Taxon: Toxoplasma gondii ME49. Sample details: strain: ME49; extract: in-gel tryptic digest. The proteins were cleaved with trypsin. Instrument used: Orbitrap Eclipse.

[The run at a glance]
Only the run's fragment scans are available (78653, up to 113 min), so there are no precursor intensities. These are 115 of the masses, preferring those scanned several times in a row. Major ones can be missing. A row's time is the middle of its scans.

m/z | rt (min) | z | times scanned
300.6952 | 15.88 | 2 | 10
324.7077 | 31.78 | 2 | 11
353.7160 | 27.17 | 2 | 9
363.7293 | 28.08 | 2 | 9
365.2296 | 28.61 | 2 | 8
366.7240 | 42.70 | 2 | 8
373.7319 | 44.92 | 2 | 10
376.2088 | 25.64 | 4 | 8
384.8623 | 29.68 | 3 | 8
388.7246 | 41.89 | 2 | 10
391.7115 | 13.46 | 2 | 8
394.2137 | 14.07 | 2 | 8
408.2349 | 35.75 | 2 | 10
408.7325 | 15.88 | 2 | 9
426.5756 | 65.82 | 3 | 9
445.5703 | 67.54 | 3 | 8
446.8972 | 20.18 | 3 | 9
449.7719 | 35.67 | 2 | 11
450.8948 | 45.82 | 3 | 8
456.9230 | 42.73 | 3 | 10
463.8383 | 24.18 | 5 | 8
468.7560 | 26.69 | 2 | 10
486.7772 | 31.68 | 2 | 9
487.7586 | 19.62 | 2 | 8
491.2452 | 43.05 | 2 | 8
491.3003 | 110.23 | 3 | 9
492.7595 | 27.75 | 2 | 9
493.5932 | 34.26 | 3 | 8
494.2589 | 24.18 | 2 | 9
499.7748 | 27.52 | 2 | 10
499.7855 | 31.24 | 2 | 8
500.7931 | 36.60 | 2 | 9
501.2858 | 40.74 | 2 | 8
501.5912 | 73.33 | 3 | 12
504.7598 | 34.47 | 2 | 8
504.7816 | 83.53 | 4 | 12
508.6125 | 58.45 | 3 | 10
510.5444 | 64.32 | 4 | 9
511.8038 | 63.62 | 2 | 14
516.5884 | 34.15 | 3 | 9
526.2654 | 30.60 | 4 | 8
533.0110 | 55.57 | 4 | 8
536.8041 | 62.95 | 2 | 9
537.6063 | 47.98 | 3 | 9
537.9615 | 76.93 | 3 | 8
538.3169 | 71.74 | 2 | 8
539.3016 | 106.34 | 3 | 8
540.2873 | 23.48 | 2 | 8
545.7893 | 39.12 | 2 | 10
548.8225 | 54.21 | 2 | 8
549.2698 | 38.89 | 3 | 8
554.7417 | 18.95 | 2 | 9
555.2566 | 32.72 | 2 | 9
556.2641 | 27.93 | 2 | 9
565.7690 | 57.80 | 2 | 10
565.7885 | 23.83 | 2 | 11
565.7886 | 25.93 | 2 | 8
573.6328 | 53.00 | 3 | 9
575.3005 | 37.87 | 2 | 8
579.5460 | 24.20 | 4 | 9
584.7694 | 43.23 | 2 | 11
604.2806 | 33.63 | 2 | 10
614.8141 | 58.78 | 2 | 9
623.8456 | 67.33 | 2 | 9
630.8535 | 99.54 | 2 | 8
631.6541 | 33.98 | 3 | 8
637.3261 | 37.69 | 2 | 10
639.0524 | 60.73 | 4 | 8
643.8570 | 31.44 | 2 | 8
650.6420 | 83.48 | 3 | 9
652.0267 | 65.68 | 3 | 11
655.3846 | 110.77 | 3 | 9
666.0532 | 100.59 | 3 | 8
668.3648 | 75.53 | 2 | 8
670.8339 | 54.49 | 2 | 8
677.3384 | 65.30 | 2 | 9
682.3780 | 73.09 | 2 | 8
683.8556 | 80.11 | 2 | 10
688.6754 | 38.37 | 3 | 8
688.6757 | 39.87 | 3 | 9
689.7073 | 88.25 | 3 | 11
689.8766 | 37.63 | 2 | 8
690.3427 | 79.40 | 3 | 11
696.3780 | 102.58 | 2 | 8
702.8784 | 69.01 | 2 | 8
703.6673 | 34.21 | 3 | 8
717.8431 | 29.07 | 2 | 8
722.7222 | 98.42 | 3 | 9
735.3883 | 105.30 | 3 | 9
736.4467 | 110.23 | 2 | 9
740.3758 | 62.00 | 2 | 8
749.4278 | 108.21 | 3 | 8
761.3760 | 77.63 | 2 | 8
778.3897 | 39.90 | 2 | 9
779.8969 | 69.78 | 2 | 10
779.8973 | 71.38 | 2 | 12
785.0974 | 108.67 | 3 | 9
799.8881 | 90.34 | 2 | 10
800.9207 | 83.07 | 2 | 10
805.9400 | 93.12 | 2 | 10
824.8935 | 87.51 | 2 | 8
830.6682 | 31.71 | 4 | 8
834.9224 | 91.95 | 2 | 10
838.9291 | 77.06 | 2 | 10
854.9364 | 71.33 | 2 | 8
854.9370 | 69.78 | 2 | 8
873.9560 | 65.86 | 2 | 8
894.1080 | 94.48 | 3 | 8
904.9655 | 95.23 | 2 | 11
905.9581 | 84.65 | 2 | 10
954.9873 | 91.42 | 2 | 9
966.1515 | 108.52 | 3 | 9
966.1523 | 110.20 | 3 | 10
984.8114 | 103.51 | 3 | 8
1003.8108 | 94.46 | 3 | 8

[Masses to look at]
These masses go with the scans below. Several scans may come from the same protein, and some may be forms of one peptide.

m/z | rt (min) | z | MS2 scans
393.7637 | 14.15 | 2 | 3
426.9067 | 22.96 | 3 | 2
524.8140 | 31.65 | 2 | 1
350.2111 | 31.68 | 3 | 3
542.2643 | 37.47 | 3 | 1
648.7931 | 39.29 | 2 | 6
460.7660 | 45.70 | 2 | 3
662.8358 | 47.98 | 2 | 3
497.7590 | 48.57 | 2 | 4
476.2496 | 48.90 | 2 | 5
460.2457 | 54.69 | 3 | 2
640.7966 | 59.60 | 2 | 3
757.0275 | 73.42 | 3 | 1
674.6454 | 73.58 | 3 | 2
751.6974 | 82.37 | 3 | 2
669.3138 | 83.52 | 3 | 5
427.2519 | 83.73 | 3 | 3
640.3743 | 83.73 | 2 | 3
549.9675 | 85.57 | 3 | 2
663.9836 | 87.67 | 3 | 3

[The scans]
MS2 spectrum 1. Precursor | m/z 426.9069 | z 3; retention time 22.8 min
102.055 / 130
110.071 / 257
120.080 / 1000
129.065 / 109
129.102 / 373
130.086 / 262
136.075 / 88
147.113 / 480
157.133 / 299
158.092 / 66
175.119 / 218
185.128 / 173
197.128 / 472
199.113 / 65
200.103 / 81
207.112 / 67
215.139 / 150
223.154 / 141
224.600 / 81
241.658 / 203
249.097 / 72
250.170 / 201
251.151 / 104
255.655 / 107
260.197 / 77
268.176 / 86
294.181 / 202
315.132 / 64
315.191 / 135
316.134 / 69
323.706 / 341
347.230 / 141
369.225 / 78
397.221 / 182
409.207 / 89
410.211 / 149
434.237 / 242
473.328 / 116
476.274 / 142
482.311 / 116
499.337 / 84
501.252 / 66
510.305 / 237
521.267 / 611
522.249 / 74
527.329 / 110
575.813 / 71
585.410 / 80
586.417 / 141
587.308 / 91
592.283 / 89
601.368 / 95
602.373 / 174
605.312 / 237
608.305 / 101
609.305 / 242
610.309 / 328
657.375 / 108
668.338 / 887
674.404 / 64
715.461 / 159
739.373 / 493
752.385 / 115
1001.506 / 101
Peaks accounted for: immonium E at 102.055 | immonium F at 120.080 | y1-H2O at 129.102 | y1-NH3 at 130.086 | y1 at 147.113 | b3-NH3++ at 199.113 | b4-NH3++ at 255.655 | y2 at 260.197 | b2-NH3 at 268.176 | y3 at 347.230 | b3-NH3 at 397.221 | y4 at 476.274 | a4 at 499.337 | b8-H2O++ at 501.252 | b4-NH3 at 510.305 | b4 at 527.329 | y9++ at 575.813 | y5-H2O at 587.308 | y5 at 605.312 | b5-NH3 at 657.375 | b5 at 674.404 | y6 at 752.385 | b8-H2O at 1001.506
Match: KREIFEESLK [99%]

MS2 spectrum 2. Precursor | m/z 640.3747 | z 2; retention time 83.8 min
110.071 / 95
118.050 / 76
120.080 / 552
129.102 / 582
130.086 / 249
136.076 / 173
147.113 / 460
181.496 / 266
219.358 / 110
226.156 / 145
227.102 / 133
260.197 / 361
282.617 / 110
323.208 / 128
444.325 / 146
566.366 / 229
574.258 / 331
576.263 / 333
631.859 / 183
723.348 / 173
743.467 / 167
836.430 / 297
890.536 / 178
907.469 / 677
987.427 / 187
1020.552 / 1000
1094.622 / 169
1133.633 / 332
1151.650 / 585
Peaks accounted for: immonium F at 120.080 | y1-H2O at 129.102 | y1-NH3 at 130.086 | y1 at 147.113 | y2 at 260.197 | p-NH3++ at 631.859 | b7 at 723.348 | y7 at 743.467 | b8 at 836.430 | y8 at 890.536 | b9 at 907.469 | b10 at 1020.552 | y10 at 1094.622 | b11 at 1133.633 | y11 at 1151.650
Match: KGGFFGELALLK [99%]

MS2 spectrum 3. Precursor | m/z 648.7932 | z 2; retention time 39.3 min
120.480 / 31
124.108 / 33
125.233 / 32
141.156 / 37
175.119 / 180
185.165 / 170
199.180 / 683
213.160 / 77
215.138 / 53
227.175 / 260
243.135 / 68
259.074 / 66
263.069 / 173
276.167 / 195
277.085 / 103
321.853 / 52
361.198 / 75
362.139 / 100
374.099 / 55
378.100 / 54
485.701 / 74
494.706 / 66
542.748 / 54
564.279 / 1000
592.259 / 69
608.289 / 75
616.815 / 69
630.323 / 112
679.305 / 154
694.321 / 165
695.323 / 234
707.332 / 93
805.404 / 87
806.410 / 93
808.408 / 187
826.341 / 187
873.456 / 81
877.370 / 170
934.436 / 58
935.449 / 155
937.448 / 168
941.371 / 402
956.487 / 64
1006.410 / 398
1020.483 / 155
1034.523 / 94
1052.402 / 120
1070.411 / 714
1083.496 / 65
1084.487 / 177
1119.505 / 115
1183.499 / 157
Peaks accounted for: y1 at 175.119 | a2 at 199.180 | internal LE-CO at 215.138 | b2 at 227.175 | internal LE at 243.135 | internal DM[Oxidation] at 263.069 | internal DM[Oxidation]D at 378.100 | y4 at 564.279 | y5 at 679.305 | y6 at 826.341 | y7-CH4SO at 877.370 | y7 at 941.371 | y8-CH4SO at 1006.410 | y8-H2O at 1052.402 | y8 at 1070.411 | y9-CH4SO at 1119.505 | y9 at 1183.499
Match: ILEDM[Oxidation]DPYER [99%]

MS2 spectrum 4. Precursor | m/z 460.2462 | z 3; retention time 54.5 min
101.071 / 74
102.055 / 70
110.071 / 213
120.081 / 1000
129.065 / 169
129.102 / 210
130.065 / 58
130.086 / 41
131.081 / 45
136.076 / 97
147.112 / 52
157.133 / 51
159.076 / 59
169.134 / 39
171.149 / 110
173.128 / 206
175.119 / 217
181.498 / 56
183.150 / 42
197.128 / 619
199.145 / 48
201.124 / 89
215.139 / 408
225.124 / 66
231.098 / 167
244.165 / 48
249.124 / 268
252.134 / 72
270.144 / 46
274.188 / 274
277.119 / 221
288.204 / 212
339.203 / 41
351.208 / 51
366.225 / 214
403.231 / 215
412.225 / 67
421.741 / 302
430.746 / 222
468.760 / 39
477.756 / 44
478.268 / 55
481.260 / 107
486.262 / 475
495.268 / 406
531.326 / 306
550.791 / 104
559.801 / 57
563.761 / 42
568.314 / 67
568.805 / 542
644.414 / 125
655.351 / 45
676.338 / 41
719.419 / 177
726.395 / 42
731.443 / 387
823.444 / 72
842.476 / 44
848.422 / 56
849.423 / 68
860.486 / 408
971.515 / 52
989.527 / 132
Peaks accounted for: a1 at 102.055 | immonium F at 120.081 | internal SL-CO at 173.128 | y1 at 175.119 | internal SL at 201.124 | a2 at 215.139 | b2-H2O at 225.124 | internal FE-CO at 249.124 | y2 at 274.188 | internal FE at 277.119 | y6++ at 366.225 | y3 at 403.231 | y7-H2O++ at 421.741 | y7++ at 430.746 | y8-H2O++ at 486.262 | y8++ at 495.268 | y4 at 531.326 | y9-H2O++ at 559.801 | y9++ at 568.805 | y5 at 644.414 | y6 at 731.443 | y7-H2O at 842.476 | y7 at 860.486 | y8-H2O at 971.515 | y8 at 989.527
Match: EIFEESLKEVR [99%]

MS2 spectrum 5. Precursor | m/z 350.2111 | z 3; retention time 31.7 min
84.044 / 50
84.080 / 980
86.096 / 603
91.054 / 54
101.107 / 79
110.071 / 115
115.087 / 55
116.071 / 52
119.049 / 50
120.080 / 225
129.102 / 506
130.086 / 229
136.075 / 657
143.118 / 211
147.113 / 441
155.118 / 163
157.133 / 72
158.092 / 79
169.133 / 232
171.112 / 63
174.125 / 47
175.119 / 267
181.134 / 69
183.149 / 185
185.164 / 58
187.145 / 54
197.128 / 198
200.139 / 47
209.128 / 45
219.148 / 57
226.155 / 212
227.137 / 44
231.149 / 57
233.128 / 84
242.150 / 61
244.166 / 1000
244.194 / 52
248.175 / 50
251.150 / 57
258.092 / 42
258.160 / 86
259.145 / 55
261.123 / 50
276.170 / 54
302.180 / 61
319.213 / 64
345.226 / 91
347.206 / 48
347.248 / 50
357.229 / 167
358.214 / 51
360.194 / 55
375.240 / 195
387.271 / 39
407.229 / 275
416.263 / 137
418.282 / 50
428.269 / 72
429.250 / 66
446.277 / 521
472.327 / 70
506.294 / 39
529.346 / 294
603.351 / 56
Peaks accounted for: immonium K-NH3 at 84.080 | a1 at 101.107 | immonium F at 120.080 | y1-H2O at 129.102 | y1-NH3 at 130.086 | immonium Y at 136.075 | internal VA-CO at 143.118 | y1 at 147.113 | internal PV-CO at 169.133 | internal VA at 171.112 | internal PV at 197.128 | y2-H2O at 226.155 | y2-NH3 at 227.137 | internal YP-CO at 233.128 | y2 at 244.166 | a2 at 248.175 | b2-H2O at 258.160 | b2-NH3 at 259.145 | internal YP at 261.123 | b2 at 276.170 | y5++ at 302.180 | a3 at 347.248 | b3-H2O at 357.229 | b3-NH3 at 358.214 | internal PVY at 360.194 | b3 at 375.240 | y3 at 407.229 | a4 at 418.282 | b4-H2O at 428.269 | b4-NH3 at 429.250 | b4 at 446.277 | y4 at 506.294 | y5 at 603.351
Match: KFVAPVYPK [99%]

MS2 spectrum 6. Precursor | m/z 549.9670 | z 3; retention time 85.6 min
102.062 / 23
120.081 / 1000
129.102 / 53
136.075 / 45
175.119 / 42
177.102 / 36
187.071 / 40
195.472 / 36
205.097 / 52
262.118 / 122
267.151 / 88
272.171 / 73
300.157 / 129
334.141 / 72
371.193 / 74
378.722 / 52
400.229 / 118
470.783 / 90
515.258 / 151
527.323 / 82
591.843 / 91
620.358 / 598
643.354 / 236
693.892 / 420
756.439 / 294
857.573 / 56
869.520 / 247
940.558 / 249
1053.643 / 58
Peaks accounted for: immonium F at 120.081 | y1 at 175.119 | internal GF-CO at 177.102 | internal GE at 187.071 | internal GF at 205.097 | b3 at 262.118 | y2 at 272.171 | internal GEL at 300.157 | internal FGE at 334.141 | internal GELA at 371.193 | y6++ at 378.722 | y3 at 400.229 | y8++ at 470.783 | y4 at 515.258 | y9++ at 527.323 | y10++ at 591.843 | y11++ at 620.358 | y5 at 643.354 | y12++ at 693.892 | y6 at 756.439 | y7 at 869.520 | y8 at 940.558 | y9 at 1053.643
Match: GGFFGELALLKDQPR [99%]

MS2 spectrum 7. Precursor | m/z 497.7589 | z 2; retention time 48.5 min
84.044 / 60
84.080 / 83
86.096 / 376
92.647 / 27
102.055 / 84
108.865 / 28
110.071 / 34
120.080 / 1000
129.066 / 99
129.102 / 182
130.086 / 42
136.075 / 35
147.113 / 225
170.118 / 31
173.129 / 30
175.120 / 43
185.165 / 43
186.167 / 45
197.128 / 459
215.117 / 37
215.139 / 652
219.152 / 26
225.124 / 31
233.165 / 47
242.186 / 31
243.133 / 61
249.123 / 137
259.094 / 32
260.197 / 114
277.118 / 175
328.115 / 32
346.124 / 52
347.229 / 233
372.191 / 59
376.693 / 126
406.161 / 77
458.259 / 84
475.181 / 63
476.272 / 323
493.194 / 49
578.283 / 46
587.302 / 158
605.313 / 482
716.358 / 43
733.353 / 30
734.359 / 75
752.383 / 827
Relative to scan 1, the neutral mass is about 284.20 Da lighter. Shared peaks include that scan's y1, y2, y3, y4, y5 and y6. Shifted by that mass: scan 1's b4 to 243.133 (b2 here).
Peaks accounted for: immonium E-H2O at 84.044 | immonium K-NH3 at 84.080 | immonium L/I at 86.096 | a1 at 102.055 | immonium F at 120.080 | y1-H2O at 129.102 | y1-NH3 at 130.086 | y1 at 147.113 | a2 at 215.139 | b2-H2O at 225.124 | y2-H2O at 242.186 | b2 at 243.133 | internal FE-CO at 249.123 | internal EE at 259.094 | y2 at 260.197 | internal FE at 277.118 | internal EES-H2O at 328.115 | internal EES at 346.124 | y3 at 347.229 | b3-H2O at 372.191 | y6++ at 376.693 | internal FEE at 406.161 | y4-H2O at 458.259 | y4 at 476.272 | internal FEES at 493.194 | y5-H2O at 587.302 | y5 at 605.313 | y6 at 752.383
Match: EIFEESLK [99%]

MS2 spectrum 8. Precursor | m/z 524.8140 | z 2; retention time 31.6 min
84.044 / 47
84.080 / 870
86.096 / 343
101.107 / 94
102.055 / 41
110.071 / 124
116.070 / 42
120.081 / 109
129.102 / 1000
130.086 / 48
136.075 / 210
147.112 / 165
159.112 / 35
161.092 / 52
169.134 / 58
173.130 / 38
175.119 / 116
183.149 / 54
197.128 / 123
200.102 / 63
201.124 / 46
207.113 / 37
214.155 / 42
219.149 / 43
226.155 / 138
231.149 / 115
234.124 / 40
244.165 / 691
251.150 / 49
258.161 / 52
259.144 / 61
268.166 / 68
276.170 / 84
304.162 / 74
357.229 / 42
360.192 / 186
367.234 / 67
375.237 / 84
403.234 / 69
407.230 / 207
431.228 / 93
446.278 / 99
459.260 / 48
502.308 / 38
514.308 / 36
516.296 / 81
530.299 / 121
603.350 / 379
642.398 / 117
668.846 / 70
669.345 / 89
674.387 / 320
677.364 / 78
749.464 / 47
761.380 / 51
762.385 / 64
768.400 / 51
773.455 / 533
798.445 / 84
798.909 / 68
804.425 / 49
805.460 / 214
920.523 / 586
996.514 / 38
The same neutral mass as scan 5, in a different charge state and at about the same time. The peaks in common include scan 5's b2, b3, b4, y1, y2, y3 and y5.
Peaks accounted for: immonium K-NH3 at 84.080 | a1 at 101.107 | immonium F at 120.081 | y1-H2O at 129.102 | y1-NH3 at 130.086 | immonium Y at 136.075 | y1 at 147.112 | internal PV-CO at 169.134 | internal PV at 197.128 | y2-H2O at 226.155 | y2 at 244.165 | b2-H2O at 258.161 | b2-NH3 at 259.144 | internal VAP at 268.166 | b2 at 276.170 | b3-H2O at 357.229 | internal PVY at 360.192 | internal VAPV at 367.234 | b3 at 375.237 | b7++ at 403.234 | y3 at 407.230 | internal APVY at 431.228 | b4 at 446.278 | p-NH3++ at 516.296 | y5 at 603.350 | b6 at 642.398 | y6 at 674.387 | y7 at 773.455 | b7 at 805.460 | y8 at 920.523
Match: KFVAPVYPK [99%]

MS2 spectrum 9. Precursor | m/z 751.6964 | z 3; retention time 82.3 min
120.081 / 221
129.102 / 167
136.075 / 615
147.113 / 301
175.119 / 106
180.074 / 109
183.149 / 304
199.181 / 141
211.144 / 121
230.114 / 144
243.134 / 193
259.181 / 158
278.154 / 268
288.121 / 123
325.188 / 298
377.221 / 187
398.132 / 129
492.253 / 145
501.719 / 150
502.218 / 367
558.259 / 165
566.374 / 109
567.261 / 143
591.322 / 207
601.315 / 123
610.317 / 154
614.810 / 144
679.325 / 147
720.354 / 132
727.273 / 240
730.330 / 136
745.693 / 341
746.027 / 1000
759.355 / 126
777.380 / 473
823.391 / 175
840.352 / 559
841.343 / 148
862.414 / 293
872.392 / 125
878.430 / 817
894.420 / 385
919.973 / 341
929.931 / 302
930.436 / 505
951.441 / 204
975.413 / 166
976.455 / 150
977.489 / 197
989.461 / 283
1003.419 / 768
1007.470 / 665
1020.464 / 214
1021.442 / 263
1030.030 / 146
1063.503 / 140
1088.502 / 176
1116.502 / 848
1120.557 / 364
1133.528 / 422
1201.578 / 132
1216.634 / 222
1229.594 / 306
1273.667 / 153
Peaks accounted for: y1-H2O at 129.102 | immonium Y at 136.075 | y1 at 147.113 | internal IE at 243.134 | y2 at 278.154 | internal ETG at 288.121 | y3 at 377.221 | b4-H2O at 398.132 | y4 at 492.253 | b9-H2O++ at 501.719 | b9-NH3++ at 502.218 | b10-H2O++ at 558.259 | b10++ at 567.261 | y5 at 591.322 | b11-H2O++ at 614.810 | b12-H2O++ at 679.325 | y6 at 720.354 | b7-NH3 at 727.273 | b13-NH3++ at 730.330 | p-H2O+++ at 745.693 | p-NH3+++ at 746.027 | y7 at 777.380 | b8-NH3 at 840.352 | y8 at 878.430 | b17-H2O++ at 929.931 | b17-NH3++ at 930.436 | y9-H2O at 989.461 | b9-NH3 at 1003.419 | y9 at 1007.470 | b10-NH3 at 1116.502 | y10 at 1120.557 | b10 at 1133.528 | y11-NH3 at 1216.634 | b11-NH3 at 1229.594
Match: QGDDGDRLYLIETGEVDVMK [99%]

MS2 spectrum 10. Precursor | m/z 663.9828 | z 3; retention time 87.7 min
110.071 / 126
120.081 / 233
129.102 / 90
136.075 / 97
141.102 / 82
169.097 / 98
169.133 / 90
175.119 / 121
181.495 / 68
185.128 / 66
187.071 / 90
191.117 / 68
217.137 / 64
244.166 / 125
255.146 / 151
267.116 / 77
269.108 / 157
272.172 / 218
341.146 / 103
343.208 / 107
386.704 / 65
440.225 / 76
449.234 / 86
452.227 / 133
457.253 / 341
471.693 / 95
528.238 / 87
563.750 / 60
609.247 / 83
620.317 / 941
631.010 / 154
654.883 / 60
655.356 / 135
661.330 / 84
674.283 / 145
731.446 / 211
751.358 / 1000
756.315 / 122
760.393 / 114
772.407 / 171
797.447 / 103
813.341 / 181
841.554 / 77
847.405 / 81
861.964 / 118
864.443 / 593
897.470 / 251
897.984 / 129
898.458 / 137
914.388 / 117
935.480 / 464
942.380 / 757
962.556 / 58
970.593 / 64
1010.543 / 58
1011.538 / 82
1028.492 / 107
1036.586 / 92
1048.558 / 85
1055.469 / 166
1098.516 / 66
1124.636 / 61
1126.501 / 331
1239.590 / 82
Peaks accounted for: immonium H at 110.071 | immonium F at 120.081 | immonium Y at 136.075 | internal AP-CO at 141.102 | internal AP at 169.097 | y1 at 175.119 | internal LA at 185.128 | internal DA at 187.071 | y2-NH3 at 255.146 | b2 at 269.108 | y2 at 272.172 | internal PGDA at 341.146 | y3 at 343.208 | y4-NH3 at 440.225 | y4 at 457.253 | b9++ at 471.693 | b10++ at 528.238 | b11++ at 563.750 | b6 at 609.247 | y5 at 620.317 | y6 at 751.358 | b7 at 756.315 | b8 at 813.341 | y7 at 864.443 | a9 at 914.388 | y8 at 935.480 | b9 at 942.380 | y9 at 1048.558 | b10 at 1055.469 | b11 at 1126.501 | b12 at 1239.590
Match: MHPGDAFGELALMYNAPR [99%]

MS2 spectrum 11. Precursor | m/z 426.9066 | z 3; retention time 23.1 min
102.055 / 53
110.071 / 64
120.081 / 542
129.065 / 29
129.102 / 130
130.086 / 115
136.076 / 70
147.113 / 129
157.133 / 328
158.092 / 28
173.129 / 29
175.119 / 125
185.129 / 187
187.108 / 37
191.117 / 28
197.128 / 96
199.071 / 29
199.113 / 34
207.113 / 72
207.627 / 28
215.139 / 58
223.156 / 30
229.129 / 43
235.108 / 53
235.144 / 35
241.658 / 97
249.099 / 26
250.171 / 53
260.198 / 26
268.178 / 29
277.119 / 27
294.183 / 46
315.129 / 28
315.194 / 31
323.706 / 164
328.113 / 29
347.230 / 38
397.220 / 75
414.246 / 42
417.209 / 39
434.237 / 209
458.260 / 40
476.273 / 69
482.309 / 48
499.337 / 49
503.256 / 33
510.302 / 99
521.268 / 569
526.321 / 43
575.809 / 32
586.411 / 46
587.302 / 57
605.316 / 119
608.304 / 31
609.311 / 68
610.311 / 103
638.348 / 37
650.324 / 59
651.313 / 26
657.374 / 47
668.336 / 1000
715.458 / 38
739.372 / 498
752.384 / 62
Same precursor as scan 1 and at about the same time. Shared peaks include scan 1's y1, y2, y3, y4, y5, y6 and y9++.
Peaks accounted for: immonium E at 102.055 | immonium F at 120.081 | y1-H2O at 129.102 | y1-NH3 at 130.086 | y1 at 147.113 | b3-NH3++ at 199.113 | b3++ at 207.627 | y2 at 260.198 | b2-NH3 at 268.178 | y3 at 347.230 | b3-NH3 at 397.220 | b3 at 414.246 | y4-H2O at 458.260 | y4 at 476.273 | b4-NH3 at 510.302 | y9++ at 575.809 | y5-H2O at 587.302 | y5 at 605.316 | b5-NH3 at 657.374 | y6 at 752.384
Match: KREIFEESLK [99%]

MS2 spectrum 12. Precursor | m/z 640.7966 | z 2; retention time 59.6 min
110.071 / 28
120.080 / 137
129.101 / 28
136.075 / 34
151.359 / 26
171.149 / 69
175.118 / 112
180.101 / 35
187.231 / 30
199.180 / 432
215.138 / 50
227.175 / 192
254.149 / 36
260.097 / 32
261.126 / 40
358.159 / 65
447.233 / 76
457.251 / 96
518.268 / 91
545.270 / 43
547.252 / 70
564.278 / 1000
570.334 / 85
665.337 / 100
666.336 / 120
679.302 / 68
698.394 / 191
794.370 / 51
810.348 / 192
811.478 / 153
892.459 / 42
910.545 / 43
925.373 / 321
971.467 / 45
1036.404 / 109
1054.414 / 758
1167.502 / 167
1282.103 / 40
Relative to scan 3, this peptide measures about 15.99 Da lighter. Recurring here: scan 3's b2, y1, y4 and y5. Shifted by that mass: that scan's y6 to 810.348, y7 to 925.373, y8 to 1054.414, y9 to 1167.502.
Peaks accounted for: immonium Y at 136.075 | y1 at 175.118 | a2 at 199.180 | b2 at 227.175 | internal PY at 261.126 | internal LED at 358.159 | y4-NH3 at 547.252 | y4 at 564.278 | y5 at 679.302 | y6 at 810.348 | y7 at 925.373 | y8-H2O at 1036.404 | y8 at 1054.414 | y9 at 1167.502
Match: ILEDMDPYER [99%]

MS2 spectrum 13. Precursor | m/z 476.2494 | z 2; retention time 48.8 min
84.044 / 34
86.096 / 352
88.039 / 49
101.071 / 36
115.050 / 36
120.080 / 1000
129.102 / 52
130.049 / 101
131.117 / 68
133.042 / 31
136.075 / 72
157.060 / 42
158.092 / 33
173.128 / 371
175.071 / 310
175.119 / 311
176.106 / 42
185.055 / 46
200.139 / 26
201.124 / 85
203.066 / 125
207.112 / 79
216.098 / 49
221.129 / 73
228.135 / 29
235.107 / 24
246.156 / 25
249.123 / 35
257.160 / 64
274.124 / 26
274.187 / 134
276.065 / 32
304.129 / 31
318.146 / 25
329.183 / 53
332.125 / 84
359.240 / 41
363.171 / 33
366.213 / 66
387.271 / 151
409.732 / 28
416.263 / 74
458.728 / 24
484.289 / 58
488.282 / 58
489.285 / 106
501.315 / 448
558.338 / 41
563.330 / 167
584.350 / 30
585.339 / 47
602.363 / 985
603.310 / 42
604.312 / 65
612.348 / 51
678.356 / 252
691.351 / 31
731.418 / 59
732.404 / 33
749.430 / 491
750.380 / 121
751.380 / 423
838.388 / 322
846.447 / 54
Peaks accounted for: immonium L/I at 86.096 | a1 at 88.039 | immonium F at 120.080 | y1-NH3 at 158.092 | a2 at 175.071 | y1 at 175.119 | b2-H2O at 185.055 | internal NI-CO at 200.139 | b2 at 203.066 | internal SF-CO at 207.112 | internal TN at 216.098 | internal FT-CO at 221.129 | internal NI at 228.135 | internal SF at 235.107 | internal FT at 249.123 | y2-NH3 at 257.160 | y2 at 274.187 | internal TNI at 329.183 | b3-H2O at 332.125 | y6-H2O++ at 366.213 | y3 at 387.271 | y7-H2O++ at 409.732 | y4-NH3 at 484.289 | y4 at 501.315 | y5-H2O at 584.350 | y5-NH3 at 585.339 | y5 at 602.363 | y6-H2O at 731.418 | y6-NH3 at 732.404 | y6 at 749.430
Match: DSFTNIVR [99%]

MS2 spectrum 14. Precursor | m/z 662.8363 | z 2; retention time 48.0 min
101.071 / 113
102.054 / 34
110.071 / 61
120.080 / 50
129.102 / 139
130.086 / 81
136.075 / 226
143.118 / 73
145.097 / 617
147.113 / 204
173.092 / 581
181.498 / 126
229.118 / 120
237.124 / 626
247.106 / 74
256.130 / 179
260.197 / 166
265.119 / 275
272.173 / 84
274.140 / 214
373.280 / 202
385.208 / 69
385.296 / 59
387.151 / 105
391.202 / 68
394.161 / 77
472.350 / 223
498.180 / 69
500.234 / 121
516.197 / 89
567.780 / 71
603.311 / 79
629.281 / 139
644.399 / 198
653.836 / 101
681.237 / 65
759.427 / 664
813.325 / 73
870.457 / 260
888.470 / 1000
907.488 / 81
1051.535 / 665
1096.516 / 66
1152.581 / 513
Peaks accounted for: immonium E at 102.054 | y1-H2O at 129.102 | y1-NH3 at 130.086 | immonium Y at 136.075 | a2 at 145.097 | y1 at 147.113 | b2 at 173.092 | internal TY-CO at 237.124 | internal TY-H2O at 247.106 | b3-H2O at 256.130 | y2 at 260.197 | internal TY at 265.119 | b3 at 274.140 | y3 at 373.280 | internal GDVI at 385.208 | internal DGDV at 387.151 | internal TYE at 394.161 | y4 at 472.350 | y11-H2O++ at 603.311 | y6 at 644.399 | p-H2O++ at 653.836 | y7 at 759.427 | y8-H2O at 870.457 | y8 at 888.470 | y9 at 1051.535 | y10 at 1152.581
Match: TATYEDGDVIIK [99%]

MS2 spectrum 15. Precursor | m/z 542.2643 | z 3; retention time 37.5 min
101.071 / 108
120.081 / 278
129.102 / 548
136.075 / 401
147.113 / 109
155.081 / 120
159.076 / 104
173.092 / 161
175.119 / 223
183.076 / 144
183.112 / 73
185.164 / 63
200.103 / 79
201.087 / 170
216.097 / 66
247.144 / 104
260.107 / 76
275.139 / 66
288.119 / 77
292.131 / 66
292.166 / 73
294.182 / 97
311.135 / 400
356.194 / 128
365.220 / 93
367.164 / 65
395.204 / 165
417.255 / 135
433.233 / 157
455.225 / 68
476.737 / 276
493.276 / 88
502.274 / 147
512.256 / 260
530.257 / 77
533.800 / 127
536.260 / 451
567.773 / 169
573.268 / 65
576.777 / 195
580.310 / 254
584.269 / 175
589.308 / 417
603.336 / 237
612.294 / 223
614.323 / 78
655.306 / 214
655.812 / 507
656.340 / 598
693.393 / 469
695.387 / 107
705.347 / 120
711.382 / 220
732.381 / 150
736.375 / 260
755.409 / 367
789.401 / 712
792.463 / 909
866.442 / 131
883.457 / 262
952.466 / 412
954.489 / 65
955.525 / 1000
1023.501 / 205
Peaks accounted for: a1 at 101.071 | immonium Y at 136.075 | y1 at 175.119 | b2 at 216.097 | internal SAE at 288.119 | internal AYG at 292.131 | y6++ at 395.204 | y3 at 417.255 | b5-H2O at 455.225 | y7++ at 476.737 | y8++ at 512.256 | p-H2O+++ at 536.260 | y9-H2O++ at 567.773 | y9++ at 576.777 | b6-H2O at 584.269 | y4 at 603.336 | y10++ at 612.294 | b7-H2O at 655.306 | y11++ at 655.812 | y12++ at 705.347 | y5 at 732.381 | y6 at 789.401 | y7 at 952.466 | y8 at 1023.501
Match: QSVSAEAYGEWNKR [99%]

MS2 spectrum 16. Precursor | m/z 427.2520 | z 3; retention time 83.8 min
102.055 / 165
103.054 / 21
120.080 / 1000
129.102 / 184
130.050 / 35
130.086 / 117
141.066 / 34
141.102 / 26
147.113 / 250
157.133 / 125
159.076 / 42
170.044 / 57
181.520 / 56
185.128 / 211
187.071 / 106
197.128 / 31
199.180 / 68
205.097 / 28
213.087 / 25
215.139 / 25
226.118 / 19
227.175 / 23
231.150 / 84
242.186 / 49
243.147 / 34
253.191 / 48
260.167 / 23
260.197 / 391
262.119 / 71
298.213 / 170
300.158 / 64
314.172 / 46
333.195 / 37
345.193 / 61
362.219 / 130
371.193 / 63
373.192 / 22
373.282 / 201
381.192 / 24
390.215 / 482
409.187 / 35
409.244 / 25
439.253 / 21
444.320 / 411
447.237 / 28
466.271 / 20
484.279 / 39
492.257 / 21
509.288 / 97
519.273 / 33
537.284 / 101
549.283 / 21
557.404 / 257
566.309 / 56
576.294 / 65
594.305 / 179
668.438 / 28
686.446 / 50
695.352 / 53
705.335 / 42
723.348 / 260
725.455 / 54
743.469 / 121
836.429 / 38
Same neutral mass as scan 2, in a different charge state and at about the same time. Recurring here: scan 2's b7, b8, y1, y2 and y7.
Peaks accounted for: immonium E at 102.055 | immonium F at 120.080 | y1-H2O at 129.102 | y1-NH3 at 130.086 | y1 at 147.113 | internal LA-CO at 157.133 | internal GE-CO at 159.076 | internal LA at 185.128 | internal GE at 187.071 | internal LL-CO at 199.180 | internal GF at 205.097 | b3-NH3 at 226.118 | internal LL at 227.175 | y2-H2O at 242.186 | b3 at 243.147 | y2 at 260.197 | internal GGF at 262.119 | internal LAL at 298.213 | internal GEL at 300.158 | internal ELA at 314.172 | a4 at 362.219 | internal GELA at 371.193 | b4-NH3 at 373.192 | y3 at 373.282 | b4 at 390.215 | internal GGFF at 409.187 | y4 at 444.320 | a5 at 509.288 | b5-H2O at 519.273 | b5 at 537.284 | y5 at 557.404 | a6 at 566.309 | b6-H2O at 576.294 | b6 at 594.305 | y6-H2O at 668.438 | y6 at 686.446 | a7 at 695.352 | b7-H2O at 705.335 | b7 at 723.348 | y7-H2O at 725.455 | y7 at 743.469 | b8 at 836.429
Match: KGGFFGELALLK [99%]

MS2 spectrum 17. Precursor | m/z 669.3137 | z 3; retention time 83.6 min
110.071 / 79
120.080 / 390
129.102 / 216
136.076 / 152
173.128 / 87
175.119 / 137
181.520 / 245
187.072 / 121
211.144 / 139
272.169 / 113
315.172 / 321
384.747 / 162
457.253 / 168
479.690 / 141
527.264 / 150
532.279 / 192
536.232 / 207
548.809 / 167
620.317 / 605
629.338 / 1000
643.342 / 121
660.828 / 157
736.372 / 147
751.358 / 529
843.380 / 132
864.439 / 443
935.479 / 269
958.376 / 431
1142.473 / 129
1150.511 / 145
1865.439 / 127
Against scan 10, this peptide measures about 15.99 Da heavier. Shared peaks include that scan's y1, y2, y4, y5, y6, y7 and y8. Moved by the same mass, divided by the ion's charge: that scan's b9 to 958.376, b9++ to 479.690, b10++ to 536.232.
Peaks accounted for: immonium H at 110.071 | immonium F at 120.080 | immonium Y at 136.076 | y1 at 175.119 | internal DA at 187.072 | y2 at 272.169 | y4 at 457.253 | b9++ at 479.690 | b10++ at 536.232 | y5 at 620.317 | y6 at 751.358 | y7 at 864.439 | y8 at 935.479 | b9 at 958.376
Match: M[Oxidation]HPGDAFGELALMYNAPR [90%]

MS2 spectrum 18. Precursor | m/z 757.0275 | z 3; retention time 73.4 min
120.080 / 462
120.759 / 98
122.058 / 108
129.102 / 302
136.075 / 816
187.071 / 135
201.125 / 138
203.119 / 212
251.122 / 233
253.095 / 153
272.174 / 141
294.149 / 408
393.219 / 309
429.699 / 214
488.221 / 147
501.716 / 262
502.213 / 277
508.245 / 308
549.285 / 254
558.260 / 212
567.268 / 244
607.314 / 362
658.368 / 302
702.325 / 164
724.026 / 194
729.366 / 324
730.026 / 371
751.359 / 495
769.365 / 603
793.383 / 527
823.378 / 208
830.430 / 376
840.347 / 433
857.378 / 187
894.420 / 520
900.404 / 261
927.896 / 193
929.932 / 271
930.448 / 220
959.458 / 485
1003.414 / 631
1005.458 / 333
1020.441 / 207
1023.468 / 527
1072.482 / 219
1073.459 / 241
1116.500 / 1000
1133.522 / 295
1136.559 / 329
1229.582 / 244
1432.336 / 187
Against scan 9, this peptide measures about 15.99 Da heavier. Recurring here: scan 9's b10 and b10++. Shifted by that mass: scan 9's y2 to 294.149, y3 to 393.219, y4 to 508.245, y5 to 607.314, y7 to 793.383.
Peaks accounted for: y1-H2O at 129.102 | immonium Y at 136.075 | internal GE at 187.071 | y2 at 294.149 | y3 at 393.219 | b9-H2O++ at 501.716 | b9-NH3++ at 502.213 | y4 at 508.245 | b10-H2O++ at 558.260 | b10++ at 567.268 | y5 at 607.314 | p-NH3+++ at 751.359 | y7 at 793.383 | b15-NH3++ at 823.378 | y8-CH4SO at 830.430 | b8-NH3 at 840.347 | b8 at 857.378 | y8 at 894.420 | b17-H2O++ at 929.932 | b9-NH3 at 1003.414 | y9-H2O at 1005.458 | b9 at 1020.441 | y9 at 1023.468 | b10-NH3 at 1116.500 | b10 at 1133.522 | y10 at 1136.559 | b11-NH3 at 1229.582
Match: QGDDGDRLYLIETGEVDVM[Oxidation]K [99%]

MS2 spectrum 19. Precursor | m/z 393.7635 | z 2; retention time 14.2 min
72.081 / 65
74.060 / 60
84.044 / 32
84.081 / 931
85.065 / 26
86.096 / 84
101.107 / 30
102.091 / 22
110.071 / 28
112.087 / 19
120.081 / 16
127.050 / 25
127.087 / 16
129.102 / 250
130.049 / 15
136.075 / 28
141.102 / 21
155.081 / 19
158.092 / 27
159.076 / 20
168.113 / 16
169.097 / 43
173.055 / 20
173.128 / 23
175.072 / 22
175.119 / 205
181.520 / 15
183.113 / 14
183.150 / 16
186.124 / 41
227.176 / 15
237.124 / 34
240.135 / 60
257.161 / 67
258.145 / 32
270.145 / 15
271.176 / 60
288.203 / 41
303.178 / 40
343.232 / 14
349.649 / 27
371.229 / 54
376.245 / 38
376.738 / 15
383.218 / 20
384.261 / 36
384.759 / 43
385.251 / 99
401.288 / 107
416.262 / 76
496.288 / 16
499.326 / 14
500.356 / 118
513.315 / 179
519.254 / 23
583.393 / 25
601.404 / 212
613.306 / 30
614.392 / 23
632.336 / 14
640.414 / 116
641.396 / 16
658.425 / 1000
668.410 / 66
Peaks accounted for: immonium V at 72.081 | immonium T at 74.060 | immonium K-NH3 at 84.081 | immonium L/I at 86.096 | a1 at 101.107 | immonium R-NH3 at 112.087 | y1-NH3 at 158.092 | internal GT at 159.076 | b2-H2O at 168.113 | b2-NH3 at 169.097 | y1 at 175.119 | b2 at 186.124 | internal II at 227.176 | internal GTV-H2O at 240.135 | internal GTV at 258.145 | b3-NH3 at 270.145 | y2-NH3 at 271.176 | y2 at 288.203 | internal GTVI at 371.229 | y3-NH3 at 384.261 | p-H2O++ at 384.759 | p-NH3++ at 385.251 | y3 at 401.288 | b5 at 499.326 | y4 at 500.356 | y5-H2O at 583.393 | y5 at 601.404 | y6-H2O at 640.414 | y6-NH3 at 641.396 | y6 at 658.425
Match: KGTVIIR [99%]

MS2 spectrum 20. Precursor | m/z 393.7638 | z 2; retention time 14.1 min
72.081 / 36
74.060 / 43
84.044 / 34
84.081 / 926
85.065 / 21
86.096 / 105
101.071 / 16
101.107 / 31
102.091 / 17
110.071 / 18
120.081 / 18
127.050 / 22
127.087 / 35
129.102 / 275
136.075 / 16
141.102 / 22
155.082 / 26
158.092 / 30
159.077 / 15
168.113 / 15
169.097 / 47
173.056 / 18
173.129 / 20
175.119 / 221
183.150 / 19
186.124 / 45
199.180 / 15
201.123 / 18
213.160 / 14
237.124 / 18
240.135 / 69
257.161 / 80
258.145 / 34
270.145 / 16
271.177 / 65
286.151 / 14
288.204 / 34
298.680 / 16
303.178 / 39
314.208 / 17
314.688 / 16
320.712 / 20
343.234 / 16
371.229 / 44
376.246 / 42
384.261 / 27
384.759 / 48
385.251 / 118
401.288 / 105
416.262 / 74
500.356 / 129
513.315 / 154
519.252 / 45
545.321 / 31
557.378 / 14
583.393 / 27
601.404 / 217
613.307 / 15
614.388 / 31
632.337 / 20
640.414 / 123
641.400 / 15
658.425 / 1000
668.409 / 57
Same precursor as scan 19 and at about the same time. Recurring here: that scan's b2, y1, y2, y3, y4, y5 and y6.
Peaks accounted for: immonium V at 72.081 | immonium T at 74.060 | immonium K-NH3 at 84.081 | immonium L/I at 86.096 | a1 at 101.107 | y1-NH3 at 158.092 | internal GT at 159.077 | b2-H2O at 168.113 | b2-NH3 at 169.097 | internal TV-CO at 173.129 | y1 at 175.119 | b2 at 186.124 | internal TV at 201.123 | internal VI at 213.160 | internal GTV-H2O at 240.135 | internal GTV at 258.145 | b3-NH3 at 270.145 | y2-NH3 at 271.177 | y2 at 288.204 | internal TVI at 314.208 | y6-H2O++ at 320.712 | internal GTVI at 371.229 | y3-NH3 at 384.261 | p-H2O++ at 384.759 | p-NH3++ at 385.251 | y3 at 401.288 | y4 at 500.356 | y5-H2O at 583.393 | y5 at 601.404 | y6-H2O at 640.414 | y6-NH3 at 641.400 | y6 at 658.425
Match: KGTVIIR [99%]

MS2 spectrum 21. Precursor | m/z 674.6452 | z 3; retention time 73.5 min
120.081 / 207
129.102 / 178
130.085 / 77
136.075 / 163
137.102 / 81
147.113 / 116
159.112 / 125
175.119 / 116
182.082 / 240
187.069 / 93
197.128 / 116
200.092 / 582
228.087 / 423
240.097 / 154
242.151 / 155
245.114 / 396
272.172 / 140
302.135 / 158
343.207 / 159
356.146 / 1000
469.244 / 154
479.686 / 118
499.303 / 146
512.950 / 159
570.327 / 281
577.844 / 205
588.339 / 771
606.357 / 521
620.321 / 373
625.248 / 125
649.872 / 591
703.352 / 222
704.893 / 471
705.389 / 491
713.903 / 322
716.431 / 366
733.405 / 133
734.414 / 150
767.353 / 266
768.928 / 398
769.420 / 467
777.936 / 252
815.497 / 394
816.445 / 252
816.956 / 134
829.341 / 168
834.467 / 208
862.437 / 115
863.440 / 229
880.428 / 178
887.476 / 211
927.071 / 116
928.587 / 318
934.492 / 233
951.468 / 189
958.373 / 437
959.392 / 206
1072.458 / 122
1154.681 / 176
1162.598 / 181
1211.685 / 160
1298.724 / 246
Relative to scan 17, this peptide measures about 15.99 Da heavier. Recurring here: that scan's b9, b9++, y1, y2 and y5. Shifted by that mass: scan 17's y6 to 767.353, y7 to 880.428, y8 to 951.468.
Peaks accounted for: immonium F at 120.081 | immonium Y at 136.075 | y1 at 175.119 | y2 at 272.172 | y3 at 343.207 | b9++ at 479.686 | y5 at 620.321 | b6 at 625.248 | y6-CH4SO at 703.352 | y6 at 767.353 | b8 at 829.341 | y7 at 880.428 | y8-CH4SO at 887.476 | y8 at 951.468 | b9 at 958.373
Match: M[Oxidation]HPGDAFGELALM[Oxidation]YNAPR [99%]

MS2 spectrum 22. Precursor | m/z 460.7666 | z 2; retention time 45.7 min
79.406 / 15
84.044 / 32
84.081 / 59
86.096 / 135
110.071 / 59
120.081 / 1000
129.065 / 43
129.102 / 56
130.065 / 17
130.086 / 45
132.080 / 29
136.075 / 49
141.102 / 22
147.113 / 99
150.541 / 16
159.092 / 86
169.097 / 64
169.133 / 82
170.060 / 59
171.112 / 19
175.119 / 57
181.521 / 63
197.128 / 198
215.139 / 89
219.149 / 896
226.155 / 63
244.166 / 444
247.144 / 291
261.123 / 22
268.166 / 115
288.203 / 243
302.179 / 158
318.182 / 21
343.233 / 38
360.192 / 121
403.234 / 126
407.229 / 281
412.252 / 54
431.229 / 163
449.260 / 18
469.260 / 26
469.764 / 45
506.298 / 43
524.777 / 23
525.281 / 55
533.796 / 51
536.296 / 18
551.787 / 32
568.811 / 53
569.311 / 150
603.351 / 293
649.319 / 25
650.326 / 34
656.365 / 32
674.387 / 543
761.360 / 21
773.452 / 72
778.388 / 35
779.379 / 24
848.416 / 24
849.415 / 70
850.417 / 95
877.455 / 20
Relative to scan 5, this peptide measures about 128.09 Da lighter. Shared peaks include that scan's y1, y2, y3, y4, y5 and y5++. Moved by the same mass: scan 5's b3 to 247.144 (b2 here), b4 to 318.182 (b3 here).
Peaks accounted for: immonium K-NH3 at 84.081 | immonium F at 120.081 | y1-H2O at 129.102 | y1-NH3 at 130.086 | immonium Y at 136.075 | internal AP-CO at 141.102 | y1 at 147.113 | internal AP at 169.097 | internal PV-CO at 169.133 | internal VA at 171.112 | internal PV at 197.128 | a2 at 219.149 | y2-H2O at 226.155 | y2 at 244.166 | b2 at 247.144 | internal YP at 261.123 | internal VAP at 268.166 | y5++ at 302.179 | b3 at 318.182 | internal PVY at 360.192 | y3 at 407.229 | internal APVY at 431.229 | y4 at 506.298 | y5 at 603.351 | y6 at 674.387 | y7 at 773.452
Match: FVAPVYPK [99%]

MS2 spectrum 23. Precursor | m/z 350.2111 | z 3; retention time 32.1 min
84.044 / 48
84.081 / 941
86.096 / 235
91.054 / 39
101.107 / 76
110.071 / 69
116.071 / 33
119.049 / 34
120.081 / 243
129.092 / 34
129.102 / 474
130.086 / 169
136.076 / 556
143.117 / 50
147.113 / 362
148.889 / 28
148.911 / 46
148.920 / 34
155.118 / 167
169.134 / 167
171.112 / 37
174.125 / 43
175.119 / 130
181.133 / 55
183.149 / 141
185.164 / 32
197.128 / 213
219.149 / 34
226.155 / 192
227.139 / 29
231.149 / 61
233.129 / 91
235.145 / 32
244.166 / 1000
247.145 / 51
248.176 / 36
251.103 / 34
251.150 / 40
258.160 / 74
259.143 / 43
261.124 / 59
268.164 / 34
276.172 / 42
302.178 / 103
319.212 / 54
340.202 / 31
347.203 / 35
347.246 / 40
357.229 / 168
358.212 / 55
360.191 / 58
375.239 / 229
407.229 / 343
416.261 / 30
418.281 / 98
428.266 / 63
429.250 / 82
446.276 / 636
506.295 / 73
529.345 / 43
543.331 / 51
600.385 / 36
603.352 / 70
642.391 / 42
The same precursor as scan 5 and at about the same time. Shared peaks include that scan's b3, b4, y1, y2, y3, y4, y5 and y5++.
Peaks accounted for: immonium K-NH3 at 84.081 | a1 at 101.107 | immonium F at 120.081 | y1-H2O at 129.102 | y1-NH3 at 130.086 | immonium Y at 136.076 | internal VA-CO at 143.117 | y1 at 147.113 | internal PV-CO at 169.134 | internal VA at 171.112 | internal PV at 197.128 | internal FV-CO at 219.149 | y2-H2O at 226.155 | y2-NH3 at 227.139 | internal YP-CO at 233.129 | y2 at 244.166 | internal FV at 247.145 | a2 at 248.176 | b2-H2O at 258.160 | b2-NH3 at 259.143 | internal YP at 261.124 | internal VAP at 268.164 | b2 at 276.172 | y5++ at 302.178 | a3 at 347.246 | b3-H2O at 357.229 | b3-NH3 at 358.212 | internal PVY at 360.191 | b3 at 375.239 | y3 at 407.229 | a4 at 418.281 | b4-H2O at 428.266 | b4-NH3 at 429.250 | b4 at 446.276 | y4 at 506.295 | b5 at 543.331 | y5 at 603.352 | b6 at 642.391
Match: KFVAPVYPK [99%]

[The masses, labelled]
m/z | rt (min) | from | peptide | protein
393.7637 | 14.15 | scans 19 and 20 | KGTVIIR | cAMP-dependent protein kinase regulatory subunit (A0A125YLM6)
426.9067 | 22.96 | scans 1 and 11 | KREIFEESLK | cAMP-dependent protein kinase regulatory subunit (A0A125YLM6)
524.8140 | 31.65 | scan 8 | KFVAPVYPK | cAMP-dependent protein kinase regulatory subunit (A0A125YLM6)
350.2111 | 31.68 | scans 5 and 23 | KFVAPVYPK | cAMP-dependent protein kinase regulatory subunit (A0A125YLM6)
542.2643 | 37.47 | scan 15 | QSVSAEAYGEWNKR | cAMP-dependent protein kinase regulatory subunit (A0A125YLM6)
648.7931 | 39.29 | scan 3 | ILEDM[Oxidation]DPYER | cAMP-dependent protein kinase regulatory subunit (A0A125YLM6)
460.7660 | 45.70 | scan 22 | FVAPVYPK | cAMP-dependent protein kinase regulatory subunit (A0A125YLM6)
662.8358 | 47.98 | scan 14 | TATYEDGDVIIK | cAMP-dependent protein kinase regulatory subunit (A0A125YLM6)
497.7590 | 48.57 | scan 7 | EIFEESLK | cAMP-dependent protein kinase regulatory subunit (A0A125YLM6)
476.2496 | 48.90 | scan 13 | DSFTNIVR | cAMP-dependent protein kinase regulatory subunit (A0A125YLM6)
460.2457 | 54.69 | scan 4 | EIFEESLKEVR | cAMP-dependent protein kinase regulatory subunit (A0A125YLM6)
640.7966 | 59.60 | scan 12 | ILEDMDPYER | cAMP-dependent protein kinase regulatory subunit (A0A125YLM6)
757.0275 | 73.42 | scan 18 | QGDDGDRLYLIETGEVDVM[Oxidation]K | cAMP-dependent protein kinase regulatory subunit (A0A125YLM6)
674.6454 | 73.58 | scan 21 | M[Oxidation]HPGDAFGELALM[Oxidation]YNAPR | cAMP-dependent protein kinase regulatory subunit (A0A125YLM6)
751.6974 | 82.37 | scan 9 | QGDDGDRLYLIETGEVDVMK | cAMP-dependent protein kinase regulatory subunit (A0A125YLM6)
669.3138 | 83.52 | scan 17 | M[Oxidation]HPGDAFGELALMYNAPR | cAMP-dependent protein kinase regulatory subunit (A0A125YLM6)
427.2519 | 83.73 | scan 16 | KGGFFGELALLK | cAMP-dependent protein kinase regulatory subunit (A0A125YLM6)
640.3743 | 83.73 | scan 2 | KGGFFGELALLK | cAMP-dependent protein kinase regulatory subunit (A0A125YLM6)
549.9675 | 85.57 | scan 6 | GGFFGELALLKDQPR | cAMP-dependent protein kinase regulatory subunit (A0A125YLM6)
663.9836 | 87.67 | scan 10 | MHPGDAFGELALMYNAPR | cAMP-dependent protein kinase regulatory subunit (A0A125YLM6)

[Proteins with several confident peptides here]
- Scans 1, 2, 3, 4, 5, 6, 7, 8, 9, 10, 11, 12, 13, 14, 15, 16, 17, 18, 19, 20, 21, 22 and 23: 14 peptides of cAMP-dependent protein kinase regulatory subunit (TGME49_242070, A0A125YLM6). These scans cover residues 93-106, 108-116, 156-182, 196-213, 231-238, 244-266, 275-286 and 316-331 of its 385 residues.